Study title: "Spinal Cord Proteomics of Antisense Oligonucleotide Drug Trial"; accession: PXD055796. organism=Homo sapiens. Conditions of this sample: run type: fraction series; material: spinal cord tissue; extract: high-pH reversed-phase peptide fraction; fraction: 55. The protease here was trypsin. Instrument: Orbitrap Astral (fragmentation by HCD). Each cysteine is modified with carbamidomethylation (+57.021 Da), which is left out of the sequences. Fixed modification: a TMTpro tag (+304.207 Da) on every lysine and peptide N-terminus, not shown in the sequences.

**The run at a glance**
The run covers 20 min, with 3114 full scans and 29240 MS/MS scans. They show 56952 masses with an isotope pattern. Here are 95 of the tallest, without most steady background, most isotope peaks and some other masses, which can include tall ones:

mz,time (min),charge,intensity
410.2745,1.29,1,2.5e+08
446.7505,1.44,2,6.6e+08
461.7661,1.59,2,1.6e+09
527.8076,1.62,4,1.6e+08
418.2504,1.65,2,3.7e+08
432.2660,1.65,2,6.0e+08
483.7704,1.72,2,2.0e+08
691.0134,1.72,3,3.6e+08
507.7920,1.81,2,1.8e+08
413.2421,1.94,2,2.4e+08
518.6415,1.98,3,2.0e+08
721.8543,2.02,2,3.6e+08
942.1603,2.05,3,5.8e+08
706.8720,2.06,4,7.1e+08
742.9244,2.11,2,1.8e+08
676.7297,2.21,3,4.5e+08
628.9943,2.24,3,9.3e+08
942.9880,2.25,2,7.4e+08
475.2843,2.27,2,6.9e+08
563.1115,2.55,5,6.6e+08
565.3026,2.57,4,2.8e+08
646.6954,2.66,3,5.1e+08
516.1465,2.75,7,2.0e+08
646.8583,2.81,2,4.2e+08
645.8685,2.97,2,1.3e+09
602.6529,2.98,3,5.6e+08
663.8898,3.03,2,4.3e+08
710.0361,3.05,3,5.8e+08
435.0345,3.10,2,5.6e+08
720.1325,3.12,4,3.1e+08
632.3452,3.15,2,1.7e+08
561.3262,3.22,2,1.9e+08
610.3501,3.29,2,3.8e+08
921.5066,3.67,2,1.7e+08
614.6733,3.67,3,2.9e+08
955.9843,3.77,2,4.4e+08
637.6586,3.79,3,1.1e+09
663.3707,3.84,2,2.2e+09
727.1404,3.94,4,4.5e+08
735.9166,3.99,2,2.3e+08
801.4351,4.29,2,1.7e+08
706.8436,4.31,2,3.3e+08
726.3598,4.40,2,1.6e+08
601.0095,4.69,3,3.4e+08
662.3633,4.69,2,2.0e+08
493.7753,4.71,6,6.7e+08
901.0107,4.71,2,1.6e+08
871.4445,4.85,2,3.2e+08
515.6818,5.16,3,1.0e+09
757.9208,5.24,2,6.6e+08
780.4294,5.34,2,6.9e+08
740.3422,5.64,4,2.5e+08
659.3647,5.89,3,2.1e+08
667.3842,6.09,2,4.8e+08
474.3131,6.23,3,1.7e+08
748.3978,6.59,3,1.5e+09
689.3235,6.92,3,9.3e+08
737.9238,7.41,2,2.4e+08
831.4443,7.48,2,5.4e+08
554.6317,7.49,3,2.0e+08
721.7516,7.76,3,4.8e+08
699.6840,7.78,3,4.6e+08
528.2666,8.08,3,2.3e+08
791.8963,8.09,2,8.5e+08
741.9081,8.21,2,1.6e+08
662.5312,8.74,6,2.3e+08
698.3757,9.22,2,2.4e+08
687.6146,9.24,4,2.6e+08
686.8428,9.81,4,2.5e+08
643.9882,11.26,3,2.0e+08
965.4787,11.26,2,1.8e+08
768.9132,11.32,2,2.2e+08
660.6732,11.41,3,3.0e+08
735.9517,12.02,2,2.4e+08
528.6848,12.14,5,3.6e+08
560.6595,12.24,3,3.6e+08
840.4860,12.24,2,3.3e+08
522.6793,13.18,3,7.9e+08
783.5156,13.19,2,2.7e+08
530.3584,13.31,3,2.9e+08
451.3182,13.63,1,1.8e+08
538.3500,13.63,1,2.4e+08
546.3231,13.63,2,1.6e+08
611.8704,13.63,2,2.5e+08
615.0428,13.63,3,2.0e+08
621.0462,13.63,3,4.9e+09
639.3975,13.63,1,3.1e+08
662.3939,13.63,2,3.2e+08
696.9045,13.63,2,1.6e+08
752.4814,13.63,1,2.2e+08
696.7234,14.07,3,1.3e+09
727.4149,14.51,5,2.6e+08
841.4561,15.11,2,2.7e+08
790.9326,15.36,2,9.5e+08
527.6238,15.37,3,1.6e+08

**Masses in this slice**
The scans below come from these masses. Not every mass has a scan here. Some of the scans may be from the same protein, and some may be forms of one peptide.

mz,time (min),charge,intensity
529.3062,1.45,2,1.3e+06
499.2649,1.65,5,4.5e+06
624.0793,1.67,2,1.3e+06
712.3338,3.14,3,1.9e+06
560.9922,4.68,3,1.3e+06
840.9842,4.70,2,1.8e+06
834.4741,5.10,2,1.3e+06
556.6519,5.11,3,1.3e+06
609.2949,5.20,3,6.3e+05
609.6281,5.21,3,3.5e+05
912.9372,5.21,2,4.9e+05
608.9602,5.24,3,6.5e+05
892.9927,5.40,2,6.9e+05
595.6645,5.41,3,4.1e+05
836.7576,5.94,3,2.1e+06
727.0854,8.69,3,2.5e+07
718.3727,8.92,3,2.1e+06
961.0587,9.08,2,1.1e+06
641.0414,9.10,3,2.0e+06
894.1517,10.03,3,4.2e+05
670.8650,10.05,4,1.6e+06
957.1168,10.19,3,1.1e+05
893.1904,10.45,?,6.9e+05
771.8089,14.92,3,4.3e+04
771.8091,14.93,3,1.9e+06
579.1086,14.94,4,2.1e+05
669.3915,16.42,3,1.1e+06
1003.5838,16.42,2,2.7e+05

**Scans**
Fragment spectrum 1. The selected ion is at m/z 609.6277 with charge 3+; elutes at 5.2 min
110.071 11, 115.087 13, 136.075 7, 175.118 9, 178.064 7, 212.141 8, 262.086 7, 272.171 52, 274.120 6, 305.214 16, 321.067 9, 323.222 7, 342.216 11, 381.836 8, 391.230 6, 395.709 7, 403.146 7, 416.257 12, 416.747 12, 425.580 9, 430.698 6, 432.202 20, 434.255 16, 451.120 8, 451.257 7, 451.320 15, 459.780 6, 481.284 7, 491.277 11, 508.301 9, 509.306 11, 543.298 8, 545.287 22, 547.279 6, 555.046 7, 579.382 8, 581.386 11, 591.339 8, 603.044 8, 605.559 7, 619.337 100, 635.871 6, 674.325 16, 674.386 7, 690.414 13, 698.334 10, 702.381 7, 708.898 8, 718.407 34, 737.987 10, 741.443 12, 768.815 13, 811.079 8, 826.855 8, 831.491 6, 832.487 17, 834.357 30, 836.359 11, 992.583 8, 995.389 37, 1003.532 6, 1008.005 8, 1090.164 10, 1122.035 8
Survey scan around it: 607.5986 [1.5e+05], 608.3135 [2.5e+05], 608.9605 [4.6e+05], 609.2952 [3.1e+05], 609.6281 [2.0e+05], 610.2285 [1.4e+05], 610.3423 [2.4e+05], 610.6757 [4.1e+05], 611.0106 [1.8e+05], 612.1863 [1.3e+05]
Peptide: EGQVLCCELCPR isolated at M+2 99%
From: MYND-type zinc finger-containing chromatin reader ZMYND8 (ZMYND8, Q9ULU4)
Annotation:
y1: 175.118
y2: 272.171
whole tag: 305.214
y3: 432.202
b1: 434.255
b2: 491.277
y4: 545.287
a3: 591.339
b3: 619.337
y5: 674.325
a4: 690.414
b4: 718.407
b5: 831.491
b5 isotope: 832.487
y6: 834.357

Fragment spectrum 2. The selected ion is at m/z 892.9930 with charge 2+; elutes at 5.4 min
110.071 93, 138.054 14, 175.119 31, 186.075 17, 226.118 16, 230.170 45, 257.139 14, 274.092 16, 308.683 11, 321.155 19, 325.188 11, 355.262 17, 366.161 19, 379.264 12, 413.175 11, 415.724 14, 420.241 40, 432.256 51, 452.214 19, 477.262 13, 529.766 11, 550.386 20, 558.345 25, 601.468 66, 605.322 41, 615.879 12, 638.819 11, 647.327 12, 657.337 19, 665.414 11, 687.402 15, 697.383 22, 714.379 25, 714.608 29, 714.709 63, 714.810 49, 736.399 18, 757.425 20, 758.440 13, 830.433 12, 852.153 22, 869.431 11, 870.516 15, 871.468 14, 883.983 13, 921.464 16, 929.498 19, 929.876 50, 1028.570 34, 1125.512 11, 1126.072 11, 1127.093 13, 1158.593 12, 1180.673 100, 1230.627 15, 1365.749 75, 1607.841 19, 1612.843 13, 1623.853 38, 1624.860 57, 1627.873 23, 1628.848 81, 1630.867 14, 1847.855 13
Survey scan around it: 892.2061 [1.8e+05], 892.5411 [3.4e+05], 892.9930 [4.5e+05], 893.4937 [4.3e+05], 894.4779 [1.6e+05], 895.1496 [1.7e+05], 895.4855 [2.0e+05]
Peptide: DGQPQVVPVEGSLR 99%
From: Tenascin-X (TNXB, P22105)
Annotation:
y1: 175.119
int. PQV: 325.188
b1: 420.241
y4: 432.256
b2: 477.262
b3: 605.322
y7: 757.425
b5: 830.433
precursor-H2O^2+: 883.983
b6: 929.498
b7: 1028.570
y11: 1180.673
y13: 1365.749

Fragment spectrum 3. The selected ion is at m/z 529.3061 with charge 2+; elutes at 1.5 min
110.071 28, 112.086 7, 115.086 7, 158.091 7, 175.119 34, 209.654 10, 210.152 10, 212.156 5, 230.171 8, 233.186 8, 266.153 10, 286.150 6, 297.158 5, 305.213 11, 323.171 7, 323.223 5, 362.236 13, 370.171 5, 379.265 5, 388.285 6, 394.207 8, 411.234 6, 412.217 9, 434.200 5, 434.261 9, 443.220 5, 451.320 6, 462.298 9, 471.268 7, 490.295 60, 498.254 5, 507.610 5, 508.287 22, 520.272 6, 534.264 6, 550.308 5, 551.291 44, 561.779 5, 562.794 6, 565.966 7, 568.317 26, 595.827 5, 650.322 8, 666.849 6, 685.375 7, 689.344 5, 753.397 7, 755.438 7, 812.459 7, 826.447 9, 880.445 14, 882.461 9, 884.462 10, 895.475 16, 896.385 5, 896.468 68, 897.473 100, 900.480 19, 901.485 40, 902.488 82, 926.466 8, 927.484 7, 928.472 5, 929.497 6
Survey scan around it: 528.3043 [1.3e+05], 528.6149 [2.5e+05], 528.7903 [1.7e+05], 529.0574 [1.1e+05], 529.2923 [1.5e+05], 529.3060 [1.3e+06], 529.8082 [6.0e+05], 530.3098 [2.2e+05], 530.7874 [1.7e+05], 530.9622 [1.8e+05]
Peptide: GQPPAGAR 99%
From: MAP6 domain-containing protein 1 (MAP6D1, Q9H9H5)
Annotation:
imm(R-NH3): 112.086
y1-NH3: 158.091
y1: 175.119
y3-NH3: 286.150
int. PAGA: 297.158
whole tag: 305.213
int. QPP: 323.171
b1: 362.236
int. QPPA: 394.207
a2: 462.298
y5: 471.268
b2: 490.295
y6-NH3: 551.291
y6: 568.317
b5: 755.438
b6: 812.459

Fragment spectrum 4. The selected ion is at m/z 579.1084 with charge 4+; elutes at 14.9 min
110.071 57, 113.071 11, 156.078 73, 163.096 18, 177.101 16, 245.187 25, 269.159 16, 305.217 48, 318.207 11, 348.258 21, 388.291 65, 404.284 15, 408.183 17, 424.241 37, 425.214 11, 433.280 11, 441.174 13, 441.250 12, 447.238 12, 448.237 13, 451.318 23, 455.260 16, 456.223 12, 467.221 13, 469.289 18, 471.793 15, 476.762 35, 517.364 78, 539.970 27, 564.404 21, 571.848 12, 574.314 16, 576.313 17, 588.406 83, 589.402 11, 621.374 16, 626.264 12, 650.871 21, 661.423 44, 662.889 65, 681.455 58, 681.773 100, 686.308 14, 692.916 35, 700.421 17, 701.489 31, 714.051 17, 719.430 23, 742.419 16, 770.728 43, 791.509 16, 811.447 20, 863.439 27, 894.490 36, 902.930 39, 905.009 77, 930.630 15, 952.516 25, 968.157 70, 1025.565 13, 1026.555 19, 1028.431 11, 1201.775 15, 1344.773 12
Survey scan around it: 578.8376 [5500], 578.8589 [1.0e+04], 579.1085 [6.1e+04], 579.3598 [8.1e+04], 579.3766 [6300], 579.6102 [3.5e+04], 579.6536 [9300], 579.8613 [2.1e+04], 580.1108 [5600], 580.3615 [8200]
Peptide: VLALLDKPPFLTQLH 99%
From: Protein kinase C alpha type (PRKCA, P17252)
Annotation:
imm(H): 110.071
y1: 156.078
y2: 269.159
b1: 404.284
y8^2+: 476.762
b2: 517.364
b3: 588.406
int. LDK: 661.423
b7^2+: 681.455
y9^2+: 692.916
b4: 701.489
y8: 952.516

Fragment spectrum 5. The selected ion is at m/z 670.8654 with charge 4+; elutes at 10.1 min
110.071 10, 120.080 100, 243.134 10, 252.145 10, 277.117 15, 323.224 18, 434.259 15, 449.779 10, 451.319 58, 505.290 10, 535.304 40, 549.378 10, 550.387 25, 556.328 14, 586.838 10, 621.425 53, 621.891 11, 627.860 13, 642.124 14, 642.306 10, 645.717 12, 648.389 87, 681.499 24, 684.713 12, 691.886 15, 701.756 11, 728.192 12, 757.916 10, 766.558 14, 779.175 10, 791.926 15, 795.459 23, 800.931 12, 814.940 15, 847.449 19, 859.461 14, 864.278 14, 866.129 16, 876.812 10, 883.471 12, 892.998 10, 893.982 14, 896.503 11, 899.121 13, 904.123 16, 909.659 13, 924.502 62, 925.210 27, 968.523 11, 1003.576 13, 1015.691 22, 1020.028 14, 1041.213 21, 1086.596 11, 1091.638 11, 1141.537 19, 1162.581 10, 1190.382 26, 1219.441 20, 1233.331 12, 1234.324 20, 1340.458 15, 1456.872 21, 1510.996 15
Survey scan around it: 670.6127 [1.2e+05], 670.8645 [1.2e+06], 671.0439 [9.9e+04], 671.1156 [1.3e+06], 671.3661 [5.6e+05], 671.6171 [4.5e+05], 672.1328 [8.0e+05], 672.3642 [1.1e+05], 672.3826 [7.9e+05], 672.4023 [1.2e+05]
Peptide: ETIFELEDEVEQHRAVK 99%
From: Cytospin-A (SPECC1L, Q69YQ0)
Annotation:
imm(H): 110.071
imm(F): 120.080
int. EL: 243.134
int. FE: 277.117
b1: 434.259
y1: 451.319
b2: 535.304
y2: 550.387
y3: 621.425
b3: 648.389
y9-NH3^2+: 691.886
y10^2+: 757.916
b4: 795.459
a5: 896.503
b5: 924.502

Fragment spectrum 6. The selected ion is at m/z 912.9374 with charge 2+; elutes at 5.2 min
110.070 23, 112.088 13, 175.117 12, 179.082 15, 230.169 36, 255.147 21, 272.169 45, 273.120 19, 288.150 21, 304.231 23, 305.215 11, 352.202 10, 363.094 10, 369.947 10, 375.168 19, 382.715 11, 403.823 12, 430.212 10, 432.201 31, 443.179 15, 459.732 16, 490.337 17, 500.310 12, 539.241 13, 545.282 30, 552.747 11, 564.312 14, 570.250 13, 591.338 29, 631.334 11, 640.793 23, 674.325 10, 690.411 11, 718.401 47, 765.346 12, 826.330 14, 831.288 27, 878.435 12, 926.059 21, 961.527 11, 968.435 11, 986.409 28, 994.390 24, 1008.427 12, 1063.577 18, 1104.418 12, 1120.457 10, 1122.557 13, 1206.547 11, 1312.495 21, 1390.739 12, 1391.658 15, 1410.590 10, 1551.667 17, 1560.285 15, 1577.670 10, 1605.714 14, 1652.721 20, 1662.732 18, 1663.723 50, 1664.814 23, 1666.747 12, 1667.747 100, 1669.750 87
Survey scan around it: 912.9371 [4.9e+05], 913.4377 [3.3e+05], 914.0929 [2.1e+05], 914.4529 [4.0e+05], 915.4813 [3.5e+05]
Peptide: EGQVLCCELCPR 99%
From: MYND-type zinc finger-containing chromatin reader ZMYND8 (ZMYND8, Q9ULU4)
Annotation:
y1: 175.117
y2-NH3: 255.147
y2: 272.169
whole tag: 305.215
y3: 432.201
y4: 545.282
a3: 591.338
y5: 674.325
a4: 690.411
b4: 718.401
y7: 994.390
y9: 1206.547

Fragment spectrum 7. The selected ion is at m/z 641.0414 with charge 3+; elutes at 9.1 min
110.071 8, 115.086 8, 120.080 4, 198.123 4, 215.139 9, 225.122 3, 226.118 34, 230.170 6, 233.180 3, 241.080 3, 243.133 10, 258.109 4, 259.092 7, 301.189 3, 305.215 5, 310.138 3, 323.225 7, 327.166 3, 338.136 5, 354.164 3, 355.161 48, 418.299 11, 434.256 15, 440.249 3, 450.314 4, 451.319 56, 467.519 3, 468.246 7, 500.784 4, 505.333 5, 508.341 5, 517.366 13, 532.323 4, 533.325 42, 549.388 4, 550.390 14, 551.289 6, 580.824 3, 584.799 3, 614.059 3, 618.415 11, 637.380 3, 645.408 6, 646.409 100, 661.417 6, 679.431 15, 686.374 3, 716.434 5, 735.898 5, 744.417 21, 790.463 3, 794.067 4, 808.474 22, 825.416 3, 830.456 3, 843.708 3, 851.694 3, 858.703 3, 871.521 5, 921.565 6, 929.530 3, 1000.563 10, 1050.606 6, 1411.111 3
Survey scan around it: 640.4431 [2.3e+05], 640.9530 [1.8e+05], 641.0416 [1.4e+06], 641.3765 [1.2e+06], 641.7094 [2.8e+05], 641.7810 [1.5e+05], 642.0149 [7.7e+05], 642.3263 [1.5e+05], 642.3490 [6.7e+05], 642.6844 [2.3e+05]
Peptide: EVIPQEIEEVK 99%
From: Dystonin (DST, Q03001)
Annotation:
int. PQ-CO: 198.123
int. EI-CO: 215.139
int. EI-H2O: 225.122
int. PQ: 226.118
int. EE-H2O: 241.080
int. EI: 243.133
int. QE: 258.109
int. EE: 259.092
whole tag: 305.215
int. PQE: 355.161
b1: 434.256
y1: 451.319
int. IPQE: 468.246
a2: 505.333
b2: 533.325
y2: 550.390
y7-H2O^2+: 580.824
a3: 618.415
b3: 646.409
y3-H2O: 661.417
y3: 679.431
y4-H2O: 790.463
y4: 808.474
b5: 871.521
y5: 921.565
b6: 1000.563
y6: 1050.606

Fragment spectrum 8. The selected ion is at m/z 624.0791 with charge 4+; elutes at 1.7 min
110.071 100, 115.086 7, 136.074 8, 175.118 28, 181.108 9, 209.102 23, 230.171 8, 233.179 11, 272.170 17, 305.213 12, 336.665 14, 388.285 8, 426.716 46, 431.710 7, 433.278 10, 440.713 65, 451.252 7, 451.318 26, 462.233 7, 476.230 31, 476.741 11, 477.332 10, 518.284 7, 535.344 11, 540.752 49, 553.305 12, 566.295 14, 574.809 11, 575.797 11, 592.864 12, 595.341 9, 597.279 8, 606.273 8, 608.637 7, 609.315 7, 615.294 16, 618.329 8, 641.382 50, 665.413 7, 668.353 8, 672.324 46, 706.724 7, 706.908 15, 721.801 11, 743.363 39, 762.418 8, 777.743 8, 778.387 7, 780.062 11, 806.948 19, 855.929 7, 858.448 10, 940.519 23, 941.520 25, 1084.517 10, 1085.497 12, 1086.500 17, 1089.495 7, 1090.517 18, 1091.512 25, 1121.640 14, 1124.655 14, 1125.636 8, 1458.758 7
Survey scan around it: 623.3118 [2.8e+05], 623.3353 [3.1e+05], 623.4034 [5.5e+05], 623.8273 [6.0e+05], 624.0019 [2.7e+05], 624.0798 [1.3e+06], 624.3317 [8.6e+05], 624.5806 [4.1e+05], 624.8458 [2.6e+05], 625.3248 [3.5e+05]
Peptide: HDDAHAEMPDDAKK isolated at M+1 99%
From: Nucleosome assembly protein 1-like 5 (NAP1L5, Q96NT1)
Annotation:
imm(H): 110.071
int. AH-CO: 181.108
int. AH: 209.102
whole tag: 305.213
b3^2+: 336.665
b5-H2O^2+: 431.710
b5^2+: 440.713
y1: 451.318
b6^2+: 476.230
y4^2+: 535.344
b7^2+: 540.752
y5^2+: 592.864
b8^2+: 606.273
y6^2+: 641.382
b3: 672.324
y7^2+: 706.908
b4: 743.363
y8-H2O^2+: 762.418
y9^2+: 806.948

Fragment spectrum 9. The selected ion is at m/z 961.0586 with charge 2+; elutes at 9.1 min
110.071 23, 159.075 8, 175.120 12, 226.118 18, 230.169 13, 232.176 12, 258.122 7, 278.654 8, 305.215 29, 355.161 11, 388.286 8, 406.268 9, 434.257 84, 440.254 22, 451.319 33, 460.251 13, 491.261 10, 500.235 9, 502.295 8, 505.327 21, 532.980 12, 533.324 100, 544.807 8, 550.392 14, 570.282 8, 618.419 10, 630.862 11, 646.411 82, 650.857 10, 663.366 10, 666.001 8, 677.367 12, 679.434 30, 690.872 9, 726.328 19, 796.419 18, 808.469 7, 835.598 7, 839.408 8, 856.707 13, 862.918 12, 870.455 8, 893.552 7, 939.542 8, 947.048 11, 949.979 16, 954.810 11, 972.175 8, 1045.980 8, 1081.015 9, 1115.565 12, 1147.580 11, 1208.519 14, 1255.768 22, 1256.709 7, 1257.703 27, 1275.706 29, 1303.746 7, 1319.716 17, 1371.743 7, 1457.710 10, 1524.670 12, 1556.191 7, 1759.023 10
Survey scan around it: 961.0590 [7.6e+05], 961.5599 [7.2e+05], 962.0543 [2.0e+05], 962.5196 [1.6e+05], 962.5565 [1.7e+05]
The same neutral mass as scan 7, in a different charge state and at about the same time. The peaks in common include that scan's b1, b2, b3, y1, y2, y3 and y4.
Peptide: EVIPQEIEEVK 99%
From: Dystonin (DST, Q03001)
Annotation:
int. PQ: 226.118
whole tag: 305.215
int. PQE: 355.161
a1: 406.268
b1: 434.257
y1: 451.319
int. QEIE: 500.235
a2: 505.327
b2: 533.324
y2: 550.392
a3: 618.419
b3: 646.411
y3: 679.434
int. PQEIEE: 726.328
y4: 808.469
y8-H2O: 1257.703
y8: 1275.706
b9: 1371.743

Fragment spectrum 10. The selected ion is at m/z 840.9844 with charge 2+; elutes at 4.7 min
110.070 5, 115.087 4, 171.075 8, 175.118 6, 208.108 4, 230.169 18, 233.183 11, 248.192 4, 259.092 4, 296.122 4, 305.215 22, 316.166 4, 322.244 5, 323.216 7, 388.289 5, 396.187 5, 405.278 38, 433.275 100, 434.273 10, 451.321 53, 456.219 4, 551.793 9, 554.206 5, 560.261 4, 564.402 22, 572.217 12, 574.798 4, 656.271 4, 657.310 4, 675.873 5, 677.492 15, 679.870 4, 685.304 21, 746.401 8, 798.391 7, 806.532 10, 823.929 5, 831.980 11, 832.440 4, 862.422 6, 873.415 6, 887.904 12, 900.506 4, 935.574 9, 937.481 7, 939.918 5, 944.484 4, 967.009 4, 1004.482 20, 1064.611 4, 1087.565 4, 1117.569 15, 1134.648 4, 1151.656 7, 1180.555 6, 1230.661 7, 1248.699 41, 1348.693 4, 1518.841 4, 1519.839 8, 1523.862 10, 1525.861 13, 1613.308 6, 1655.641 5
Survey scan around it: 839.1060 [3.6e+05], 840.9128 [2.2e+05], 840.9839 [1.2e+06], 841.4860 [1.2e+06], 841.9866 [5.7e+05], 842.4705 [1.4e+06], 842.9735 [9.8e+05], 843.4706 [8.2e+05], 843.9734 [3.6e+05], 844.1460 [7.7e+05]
Peptide: QPSEEEIIK 99%
From: Astrocytic phosphoprotein PEA-15 (PEA15, Q15121)
Annotation:
int. EE: 259.092
whole tag: 305.215
a1: 405.278
b1: 433.275
y1: 451.321
y2: 564.402
int. PSEEE: 572.217
y3: 677.492
int. PSEEEI: 685.304
b4: 746.401
y4: 806.532
precursor-H2O^2+: 831.980
y5: 935.574
b6: 1004.482
y6: 1064.611
b7: 1117.569
y7: 1151.656
b8: 1230.661
y8: 1248.699

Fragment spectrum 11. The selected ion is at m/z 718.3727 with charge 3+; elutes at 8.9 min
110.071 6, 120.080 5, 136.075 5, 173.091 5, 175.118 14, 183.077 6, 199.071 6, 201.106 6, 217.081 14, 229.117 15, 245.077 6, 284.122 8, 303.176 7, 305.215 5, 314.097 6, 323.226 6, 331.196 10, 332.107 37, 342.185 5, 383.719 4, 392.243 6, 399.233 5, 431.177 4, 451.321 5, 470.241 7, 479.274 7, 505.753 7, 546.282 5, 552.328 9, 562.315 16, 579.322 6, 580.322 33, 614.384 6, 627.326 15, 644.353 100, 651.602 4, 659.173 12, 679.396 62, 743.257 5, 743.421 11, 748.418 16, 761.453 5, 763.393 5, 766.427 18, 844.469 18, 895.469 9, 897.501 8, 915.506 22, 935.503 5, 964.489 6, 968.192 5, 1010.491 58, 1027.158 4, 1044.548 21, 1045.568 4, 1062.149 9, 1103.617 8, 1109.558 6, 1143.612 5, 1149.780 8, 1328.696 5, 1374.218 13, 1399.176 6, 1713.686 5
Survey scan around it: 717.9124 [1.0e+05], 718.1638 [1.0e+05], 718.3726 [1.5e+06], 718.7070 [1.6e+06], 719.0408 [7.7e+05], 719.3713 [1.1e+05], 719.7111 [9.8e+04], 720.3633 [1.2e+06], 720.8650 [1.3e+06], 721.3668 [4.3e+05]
Peptide: SSTVSEDVEATVPMLQR 99%
From: Volume-regulated anion channel subunit LRRC8A (LRRC8A, Q8IWT6)
Annotation:
int. AT: 173.091
y1: 175.118
int. SE-H2O: 199.071
int. SE: 217.081
int. VE: 229.117
int. ED: 245.077
y2: 303.176
whole tag: 305.215
int. SED-H2O: 314.097
int. SED: 332.107
int. PML: 342.185
b1: 392.243
y3-NH3: 399.233
int. VSED: 431.177
int. PMLQ: 470.241
b2: 479.274
a3: 552.328
b3-H2O: 562.315
b3: 580.322
y5-NH3: 627.326
y5: 644.353
b4: 679.396
y6: 743.421
b5-H2O: 748.418
b5: 766.427
y7: 844.469
b6: 895.469
y8-H2O: 897.501
y8: 915.506
b7: 1010.491
y9: 1044.548
b8: 1109.558
y10: 1143.612

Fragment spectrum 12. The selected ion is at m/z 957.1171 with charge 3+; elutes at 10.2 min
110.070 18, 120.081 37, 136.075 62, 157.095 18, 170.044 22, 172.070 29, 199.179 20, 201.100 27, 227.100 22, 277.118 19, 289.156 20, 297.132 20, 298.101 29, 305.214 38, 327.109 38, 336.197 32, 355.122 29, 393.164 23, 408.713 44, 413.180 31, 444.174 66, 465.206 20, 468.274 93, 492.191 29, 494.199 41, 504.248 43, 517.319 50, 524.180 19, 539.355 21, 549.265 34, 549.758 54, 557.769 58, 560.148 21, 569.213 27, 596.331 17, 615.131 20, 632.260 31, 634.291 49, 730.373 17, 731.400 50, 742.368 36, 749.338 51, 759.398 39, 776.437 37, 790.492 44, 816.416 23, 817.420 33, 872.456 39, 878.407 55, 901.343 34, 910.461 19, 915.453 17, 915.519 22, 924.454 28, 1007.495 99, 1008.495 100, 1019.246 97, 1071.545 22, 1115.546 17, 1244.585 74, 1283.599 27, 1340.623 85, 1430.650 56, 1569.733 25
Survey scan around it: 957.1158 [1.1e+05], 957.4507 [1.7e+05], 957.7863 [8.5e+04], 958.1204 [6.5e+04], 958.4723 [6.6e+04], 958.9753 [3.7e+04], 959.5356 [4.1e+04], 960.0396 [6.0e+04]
Peptide: YQYGGNQEGEVGFEPCYAEVLR 99%
From: Nucleoside diphosphate phosphatase ENTPD5 (ENTPD5, O75356)
Annotation:
imm(F): 120.081
imm(Y): 136.075
whole tag: 305.214
int. QEGE: 444.174
b1: 468.274
int. PCYA: 492.191
y8^2+: 504.248
int. CYAE: 524.180
b2: 596.331
a3: 731.400
b3-NH3: 742.368
b3: 759.398
b4: 816.416
y8: 1007.495
y8 isotope: 1008.495
b7: 1115.546
b8: 1244.585
y10: 1283.599
y11: 1340.623
b10: 1430.650
b12-NH3: 1569.733

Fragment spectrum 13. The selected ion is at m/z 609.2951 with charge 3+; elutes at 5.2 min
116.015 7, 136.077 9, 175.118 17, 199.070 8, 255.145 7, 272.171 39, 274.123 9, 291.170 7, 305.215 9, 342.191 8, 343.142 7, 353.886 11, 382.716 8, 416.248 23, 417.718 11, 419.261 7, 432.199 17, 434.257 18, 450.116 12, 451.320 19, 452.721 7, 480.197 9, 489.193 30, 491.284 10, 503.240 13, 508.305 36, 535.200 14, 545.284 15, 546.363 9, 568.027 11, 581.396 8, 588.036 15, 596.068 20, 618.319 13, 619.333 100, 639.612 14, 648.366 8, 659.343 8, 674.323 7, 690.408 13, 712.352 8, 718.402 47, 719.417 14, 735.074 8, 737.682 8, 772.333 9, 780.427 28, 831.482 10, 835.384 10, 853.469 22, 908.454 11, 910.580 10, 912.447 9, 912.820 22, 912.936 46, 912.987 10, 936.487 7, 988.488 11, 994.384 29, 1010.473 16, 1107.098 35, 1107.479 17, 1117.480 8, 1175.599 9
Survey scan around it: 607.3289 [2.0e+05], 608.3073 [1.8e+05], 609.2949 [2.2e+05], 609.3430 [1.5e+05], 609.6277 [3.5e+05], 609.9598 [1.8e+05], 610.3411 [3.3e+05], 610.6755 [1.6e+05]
Peptide: EGQVLCCELCPR isolated at M+1 99%
From: MYND-type zinc finger-containing chromatin reader ZMYND8 (ZMYND8, Q9ULU4)
Annotation:
y1: 175.118
y2-NH3: 255.145
y2: 272.171
whole tag: 305.215
y3: 432.199
b1: 434.257
y4: 545.284
b3: 619.333
y5: 674.323
a4: 690.408
b4: 718.402
b5: 831.482
precursor^2+: 912.936
y7: 994.384
y8: 1107.479

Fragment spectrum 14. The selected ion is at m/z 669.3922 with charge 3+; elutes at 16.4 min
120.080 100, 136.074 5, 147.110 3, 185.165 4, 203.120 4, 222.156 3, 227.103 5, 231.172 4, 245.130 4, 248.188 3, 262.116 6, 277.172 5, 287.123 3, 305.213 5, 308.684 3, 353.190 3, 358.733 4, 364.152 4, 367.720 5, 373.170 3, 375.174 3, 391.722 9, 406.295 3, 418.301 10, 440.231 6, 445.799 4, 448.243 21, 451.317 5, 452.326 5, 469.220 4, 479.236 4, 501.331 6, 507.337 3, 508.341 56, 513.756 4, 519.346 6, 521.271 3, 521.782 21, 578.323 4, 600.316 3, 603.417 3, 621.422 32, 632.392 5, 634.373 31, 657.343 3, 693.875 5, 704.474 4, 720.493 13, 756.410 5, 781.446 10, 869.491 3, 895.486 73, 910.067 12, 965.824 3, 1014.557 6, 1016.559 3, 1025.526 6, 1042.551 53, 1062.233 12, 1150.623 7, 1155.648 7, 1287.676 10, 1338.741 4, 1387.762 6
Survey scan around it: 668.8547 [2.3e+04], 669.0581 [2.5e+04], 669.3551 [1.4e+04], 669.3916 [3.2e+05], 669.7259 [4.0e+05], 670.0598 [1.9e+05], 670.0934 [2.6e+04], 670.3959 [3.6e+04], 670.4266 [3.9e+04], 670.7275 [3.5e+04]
Peptide: LTDFNFLMVLGK 99%
From: Protein kinase C alpha type (PRKCA, P17252) (or a close relative)
Annotation:
imm(F): 120.080
int. LM: 245.130
whole tag: 305.213
int. TDF: 364.152
b1: 418.301
y1: 451.317
b2-H2O: 501.331
y2: 508.341
b2: 519.346
y3-H2O: 603.417
y3: 621.422
b3: 634.373
y4: 720.493
b4: 781.446
b5: 895.486
a6: 1014.557
b6-NH3: 1025.526
b6: 1042.551
b7: 1155.648

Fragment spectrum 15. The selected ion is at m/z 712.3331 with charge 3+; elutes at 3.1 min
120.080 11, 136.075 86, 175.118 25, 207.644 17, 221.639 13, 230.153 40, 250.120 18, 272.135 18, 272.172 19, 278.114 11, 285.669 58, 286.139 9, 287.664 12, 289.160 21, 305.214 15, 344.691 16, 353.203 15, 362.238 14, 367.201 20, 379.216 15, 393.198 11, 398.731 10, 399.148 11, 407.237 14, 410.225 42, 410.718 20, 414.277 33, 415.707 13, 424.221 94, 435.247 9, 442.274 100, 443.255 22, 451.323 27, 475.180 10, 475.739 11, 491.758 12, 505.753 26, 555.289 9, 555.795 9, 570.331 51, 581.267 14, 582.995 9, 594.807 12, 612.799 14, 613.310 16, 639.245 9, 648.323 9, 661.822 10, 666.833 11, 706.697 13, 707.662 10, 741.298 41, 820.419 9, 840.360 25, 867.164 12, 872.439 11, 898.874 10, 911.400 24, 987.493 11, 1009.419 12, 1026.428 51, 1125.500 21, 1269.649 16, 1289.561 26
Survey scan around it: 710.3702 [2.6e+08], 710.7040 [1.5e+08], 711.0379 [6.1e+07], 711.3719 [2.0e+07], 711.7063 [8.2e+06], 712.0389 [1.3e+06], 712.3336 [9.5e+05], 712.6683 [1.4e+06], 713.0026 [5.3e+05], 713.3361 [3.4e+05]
Peptide: HQYNYVDAVCYENR 99%
From: Volume-regulated anion channel subunit LRRC8A (LRRC8A, Q8IWT6)
Annotation:
imm(Y): 136.075
y1: 175.118
b1^2+: 221.639
int. YN-CO: 250.120
y2-NH3: 272.135
int. YN: 278.114
b2^2+: 285.669
int. VDA: 286.139
y2: 289.160
whole tag: 305.214
b3^2+: 367.201
a1: 414.277
b4-NH3^2+: 415.707
b4^2+: 424.221
b1: 442.274
b5^2+: 505.753
b6^2+: 555.289
b6^2+ isotope: 555.795
b2: 570.331
y4: 581.267
b7^2+: 612.799
b8^2+: 648.323
y5: 741.298
y6: 840.360
y7: 911.400
y8: 1026.428
y9: 1125.500

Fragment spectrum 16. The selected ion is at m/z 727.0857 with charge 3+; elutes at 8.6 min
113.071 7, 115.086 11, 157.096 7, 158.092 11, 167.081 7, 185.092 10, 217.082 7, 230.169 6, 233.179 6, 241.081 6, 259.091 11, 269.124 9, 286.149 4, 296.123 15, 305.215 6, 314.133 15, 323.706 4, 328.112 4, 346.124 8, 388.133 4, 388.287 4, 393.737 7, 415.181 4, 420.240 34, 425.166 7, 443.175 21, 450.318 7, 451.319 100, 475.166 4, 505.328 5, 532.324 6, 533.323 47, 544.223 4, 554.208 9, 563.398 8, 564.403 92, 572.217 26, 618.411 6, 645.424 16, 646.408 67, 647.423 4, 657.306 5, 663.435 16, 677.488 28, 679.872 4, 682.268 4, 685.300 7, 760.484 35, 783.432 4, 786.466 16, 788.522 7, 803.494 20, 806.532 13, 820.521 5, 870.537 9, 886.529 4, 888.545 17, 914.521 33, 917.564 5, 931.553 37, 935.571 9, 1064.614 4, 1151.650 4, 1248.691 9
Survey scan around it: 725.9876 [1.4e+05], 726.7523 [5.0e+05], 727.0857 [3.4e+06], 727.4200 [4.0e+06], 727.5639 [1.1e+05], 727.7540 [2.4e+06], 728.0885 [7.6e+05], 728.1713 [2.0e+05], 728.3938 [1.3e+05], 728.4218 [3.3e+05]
Against scan 10, this peptide measures about 498.28 Da heavier. Recurring here: scan 10's y1, y2, y3, y4, y5, y6, y7 and y8. Shifted by that mass: scan 10's b1 to 931.553 (b5 here).
Peptide: DIIR(cit)QPSEEEIIK 90%
From: Astrocytic phosphoprotein PEA-15 (PEA15, Q15121)
Annotation:
int. PS-CO: 157.096
int. PS-H2O: 167.081
int. PS: 185.092
int. SE: 217.082
int. EE-H2O: 241.081
int. EE: 259.091
int. R(cit)Q: 286.149
int. PSE-H2O: 296.123
whole tag: 305.215
int. PSE: 314.133
int. SEE-H2O: 328.112
int. SEE: 346.124
int. EEE: 388.133
b4-NH3^2+: 393.737
b1: 420.240
int. PSEE: 443.175
y1: 451.319
int. SEEE: 475.166
a2: 505.328
b2: 533.323
y2: 564.403
int. PSEEE: 572.217
a3: 618.411
b3: 646.408
y3: 677.488
y9-H2O^2+: 679.872
int. PSEEEI: 685.300
b4-NH3: 786.466
y4-H2O: 788.522
b4: 803.494
y4: 806.532
b5-NH3: 914.521
y5-H2O: 917.564
b5: 931.553
y5: 935.571
y6: 1064.614
y7: 1151.650
y8: 1248.691

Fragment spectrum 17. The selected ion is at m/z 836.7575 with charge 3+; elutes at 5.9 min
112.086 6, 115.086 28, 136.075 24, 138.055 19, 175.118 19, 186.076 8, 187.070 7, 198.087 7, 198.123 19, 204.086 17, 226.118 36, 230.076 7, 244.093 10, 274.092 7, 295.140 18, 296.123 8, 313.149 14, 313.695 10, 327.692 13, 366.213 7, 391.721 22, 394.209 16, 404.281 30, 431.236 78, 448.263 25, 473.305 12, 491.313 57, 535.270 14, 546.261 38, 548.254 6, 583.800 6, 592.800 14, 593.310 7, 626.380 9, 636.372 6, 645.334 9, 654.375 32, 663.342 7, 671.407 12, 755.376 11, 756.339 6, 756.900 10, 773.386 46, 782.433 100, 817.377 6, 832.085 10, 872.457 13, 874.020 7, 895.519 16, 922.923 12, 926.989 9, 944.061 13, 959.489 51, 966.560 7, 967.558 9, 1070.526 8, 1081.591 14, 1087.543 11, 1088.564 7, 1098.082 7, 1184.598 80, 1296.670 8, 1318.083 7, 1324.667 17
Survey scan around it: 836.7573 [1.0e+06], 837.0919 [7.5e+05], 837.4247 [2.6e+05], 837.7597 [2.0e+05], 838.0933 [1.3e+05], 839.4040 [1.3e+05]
Peptide: VSYQLADGGEPQSVQVDGQAR 99%
From: Tenascin-X (TNXB, P22105)
Annotation:
imm(R-NH3): 112.086
imm(Y): 136.075
y1: 175.118
int. AD: 187.070
int. PQ-CO: 198.123
int. PQ: 226.118
int. DGG: 230.076
int. ADG: 244.093
int. PQS-H2O: 295.140
int. PQS: 313.149
b1: 404.281
y4: 431.236
b2-H2O: 473.305
b2: 491.313
y10-H2O^2+: 535.270
y5: 546.261
y11-H2O^2+: 583.800
y11^2+: 592.800
a3: 626.380
b3-H2O: 636.372
y6: 645.334
b3: 654.375
y7-H2O: 755.376
y7: 773.386
b4: 782.433
y8: 872.457
b5: 895.519
y9: 959.489
b6: 966.560
b6 isotope: 967.558
y10-NH3: 1070.526
b7: 1081.591
y10: 1087.543
y11: 1184.598
a10: 1296.670
b10: 1324.667

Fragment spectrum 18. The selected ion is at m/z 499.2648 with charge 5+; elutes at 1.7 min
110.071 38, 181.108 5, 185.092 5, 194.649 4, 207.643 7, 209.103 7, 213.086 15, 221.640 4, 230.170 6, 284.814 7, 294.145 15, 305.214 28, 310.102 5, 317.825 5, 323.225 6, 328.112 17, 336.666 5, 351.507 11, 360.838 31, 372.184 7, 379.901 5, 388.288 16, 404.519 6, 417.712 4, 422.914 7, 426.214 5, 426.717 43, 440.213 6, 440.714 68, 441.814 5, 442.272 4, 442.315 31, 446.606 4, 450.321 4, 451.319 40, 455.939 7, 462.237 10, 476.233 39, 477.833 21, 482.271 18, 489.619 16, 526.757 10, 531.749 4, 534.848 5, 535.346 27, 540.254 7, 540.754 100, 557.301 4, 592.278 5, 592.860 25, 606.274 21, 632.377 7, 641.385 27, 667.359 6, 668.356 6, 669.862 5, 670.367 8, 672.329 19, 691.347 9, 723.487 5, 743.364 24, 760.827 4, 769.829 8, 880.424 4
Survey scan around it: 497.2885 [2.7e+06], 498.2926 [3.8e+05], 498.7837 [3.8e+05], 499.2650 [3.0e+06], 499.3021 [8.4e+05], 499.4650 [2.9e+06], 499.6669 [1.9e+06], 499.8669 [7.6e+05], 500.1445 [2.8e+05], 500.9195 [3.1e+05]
Peptide: HDDAHAEMPDDAKK 99%
From: Nucleosome assembly protein 1-like 5 (NAP1L5, Q96NT1)
Annotation:
imm(H): 110.071
int. AH-CO: 181.108
int. PD-CO: 185.092
int. AH: 209.103
int. PD: 213.086
b1^2+: 221.640
b5^3+: 294.145
whole tag: 305.214
b6^3+: 317.825
int. PDD: 328.112
b3^2+: 336.666
b7^3+: 360.838
b4^2+: 372.184
b8^3+: 404.519
b5^2+: 440.714
b1: 442.272
y2^2+: 442.315
y1: 451.319
b6^2+: 476.233
y3^2+: 477.833
b7-H2O^2+: 531.749
y4^2+: 535.346
b7^2+: 540.754
b2: 557.301
y5^2+: 592.860
b8^2+: 606.274
y6-H2O^2+: 632.377
y6^2+: 641.385
b3: 672.329
b4: 743.364
b11-H2O^2+: 760.827
b11^2+: 769.829
b5: 880.424

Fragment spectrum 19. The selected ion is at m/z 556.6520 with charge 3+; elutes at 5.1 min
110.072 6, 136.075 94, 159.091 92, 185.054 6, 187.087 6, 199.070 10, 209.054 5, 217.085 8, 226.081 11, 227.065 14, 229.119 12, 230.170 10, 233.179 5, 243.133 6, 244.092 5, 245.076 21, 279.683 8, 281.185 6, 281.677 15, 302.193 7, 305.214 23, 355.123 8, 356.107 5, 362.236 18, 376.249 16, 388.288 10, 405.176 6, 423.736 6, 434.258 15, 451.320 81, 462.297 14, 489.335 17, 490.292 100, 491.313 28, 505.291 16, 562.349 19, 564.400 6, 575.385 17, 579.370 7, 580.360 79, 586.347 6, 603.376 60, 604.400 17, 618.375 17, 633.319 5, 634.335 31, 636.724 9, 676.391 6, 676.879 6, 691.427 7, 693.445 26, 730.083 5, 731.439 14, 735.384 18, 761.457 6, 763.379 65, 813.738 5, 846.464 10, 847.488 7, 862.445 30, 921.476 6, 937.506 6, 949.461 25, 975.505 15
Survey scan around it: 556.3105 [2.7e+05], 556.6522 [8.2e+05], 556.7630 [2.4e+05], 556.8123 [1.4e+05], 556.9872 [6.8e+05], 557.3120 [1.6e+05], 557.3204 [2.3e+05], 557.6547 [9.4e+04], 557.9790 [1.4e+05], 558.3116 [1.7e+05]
Peptide: GQLQDELEK 99%
From: ELKS/Rab6-interacting/CAST family member 1 (ERC1, Q8IUD2)
Annotation:
y2-H2O^2+: 281.677
whole tag: 305.214
b1: 362.236
y1: 451.320
a2: 462.297
b2: 490.292
y2-H2O: 562.349
a3: 575.385
y2: 580.360
b3-NH3: 586.347
b3: 603.376
y3: 693.445
b4: 731.439
b5: 846.464
y5: 937.506
b6: 975.505

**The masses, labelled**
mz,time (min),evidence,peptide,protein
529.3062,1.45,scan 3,GQPPAGAR,MAP6D1
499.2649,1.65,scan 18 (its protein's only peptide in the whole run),HDDAHAEMPDDAKK,NAP1L5 (rests on one peptide)
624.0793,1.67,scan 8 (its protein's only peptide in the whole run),HDDAHAEMPDDAKK isolated at M+1,NAP1L5 (rests on one peptide)
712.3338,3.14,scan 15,HQYNYVDAVCYENR,LRRC8A
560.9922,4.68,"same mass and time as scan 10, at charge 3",QPSEEEIIK,PEA15
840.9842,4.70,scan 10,QPSEEEIIK,PEA15
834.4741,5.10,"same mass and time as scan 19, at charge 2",GQLQDELEK,ERC1
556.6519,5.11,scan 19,GQLQDELEK,ERC1
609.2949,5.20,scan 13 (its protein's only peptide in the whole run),EGQVLCCELCPR isolated at M+1,ZMYND8 (rests on one peptide)
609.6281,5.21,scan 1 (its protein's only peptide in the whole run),EGQVLCCELCPR isolated at M+2,ZMYND8 (rests on one peptide)
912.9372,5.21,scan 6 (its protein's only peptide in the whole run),EGQVLCCELCPR,ZMYND8 (rests on one peptide)
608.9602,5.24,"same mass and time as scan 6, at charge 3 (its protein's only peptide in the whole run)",EGQVLCCELCPR,ZMYND8 (rests on one peptide)
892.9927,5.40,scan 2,DGQPQVVPVEGSLR,TNXB
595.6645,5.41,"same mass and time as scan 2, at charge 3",DGQPQVVPVEGSLR,TNXB
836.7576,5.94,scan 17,VSYQLADGGEPQSVQVDGQAR,TNXB
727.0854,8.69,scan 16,DIIR(cit)QPSEEEIIK,PEA15
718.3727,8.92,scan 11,SSTVSEDVEATVPMLQR,LRRC8A
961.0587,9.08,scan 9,EVIPQEIEEVK,DST
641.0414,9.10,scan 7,EVIPQEIEEVK,DST
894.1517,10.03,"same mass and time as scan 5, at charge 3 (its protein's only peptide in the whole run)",ETIFELEDEVEQHRAVK,SPECC1L (rests on one peptide)
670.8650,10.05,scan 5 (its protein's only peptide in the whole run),ETIFELEDEVEQHRAVK,SPECC1L (rests on one peptide)
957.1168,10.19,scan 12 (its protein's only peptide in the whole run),YQYGGNQEGEVGFEPCYAEVLR,ENTPD5 (rests on one peptide)
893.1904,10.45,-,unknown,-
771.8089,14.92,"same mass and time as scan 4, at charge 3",VLALLDKPPFLTQLH,PRKCA
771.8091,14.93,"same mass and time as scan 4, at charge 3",VLALLDKPPFLTQLH,PRKCA
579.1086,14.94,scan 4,VLALLDKPPFLTQLH,PRKCA
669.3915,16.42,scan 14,LTDFNFLMVLGK,PRKCA (or a close relative)
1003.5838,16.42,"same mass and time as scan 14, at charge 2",LTDFNFLMVLGK,PRKCA (or a close relative)

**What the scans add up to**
- Scans 2 and 17: 2 peptides of Tenascin-X (TNXB, P22105). These scans cover residues 1814-1827 and 3788-3808 of its 4244 residues.
- Scans 4 and 14: 2 peptides of Protein kinase C alpha type (PRKCA, P17252). These scans cover residues 336-347 and 390-404 of its 672 residues. 1 of the peptides could also come from a close relative.
- Scans 10 and 16: 2 peptides of Astrocytic phosphoprotein PEA-15 (PEA15, Q15121). These scans cover residues 110-122 of its 130 residues.
- Scans 11 and 15: 2 peptides of Volume-regulated anion channel subunit LRRC8A (LRRC8A, Q8IWT6). These scans cover residues 104-117 and 198-214 of its 810 residues.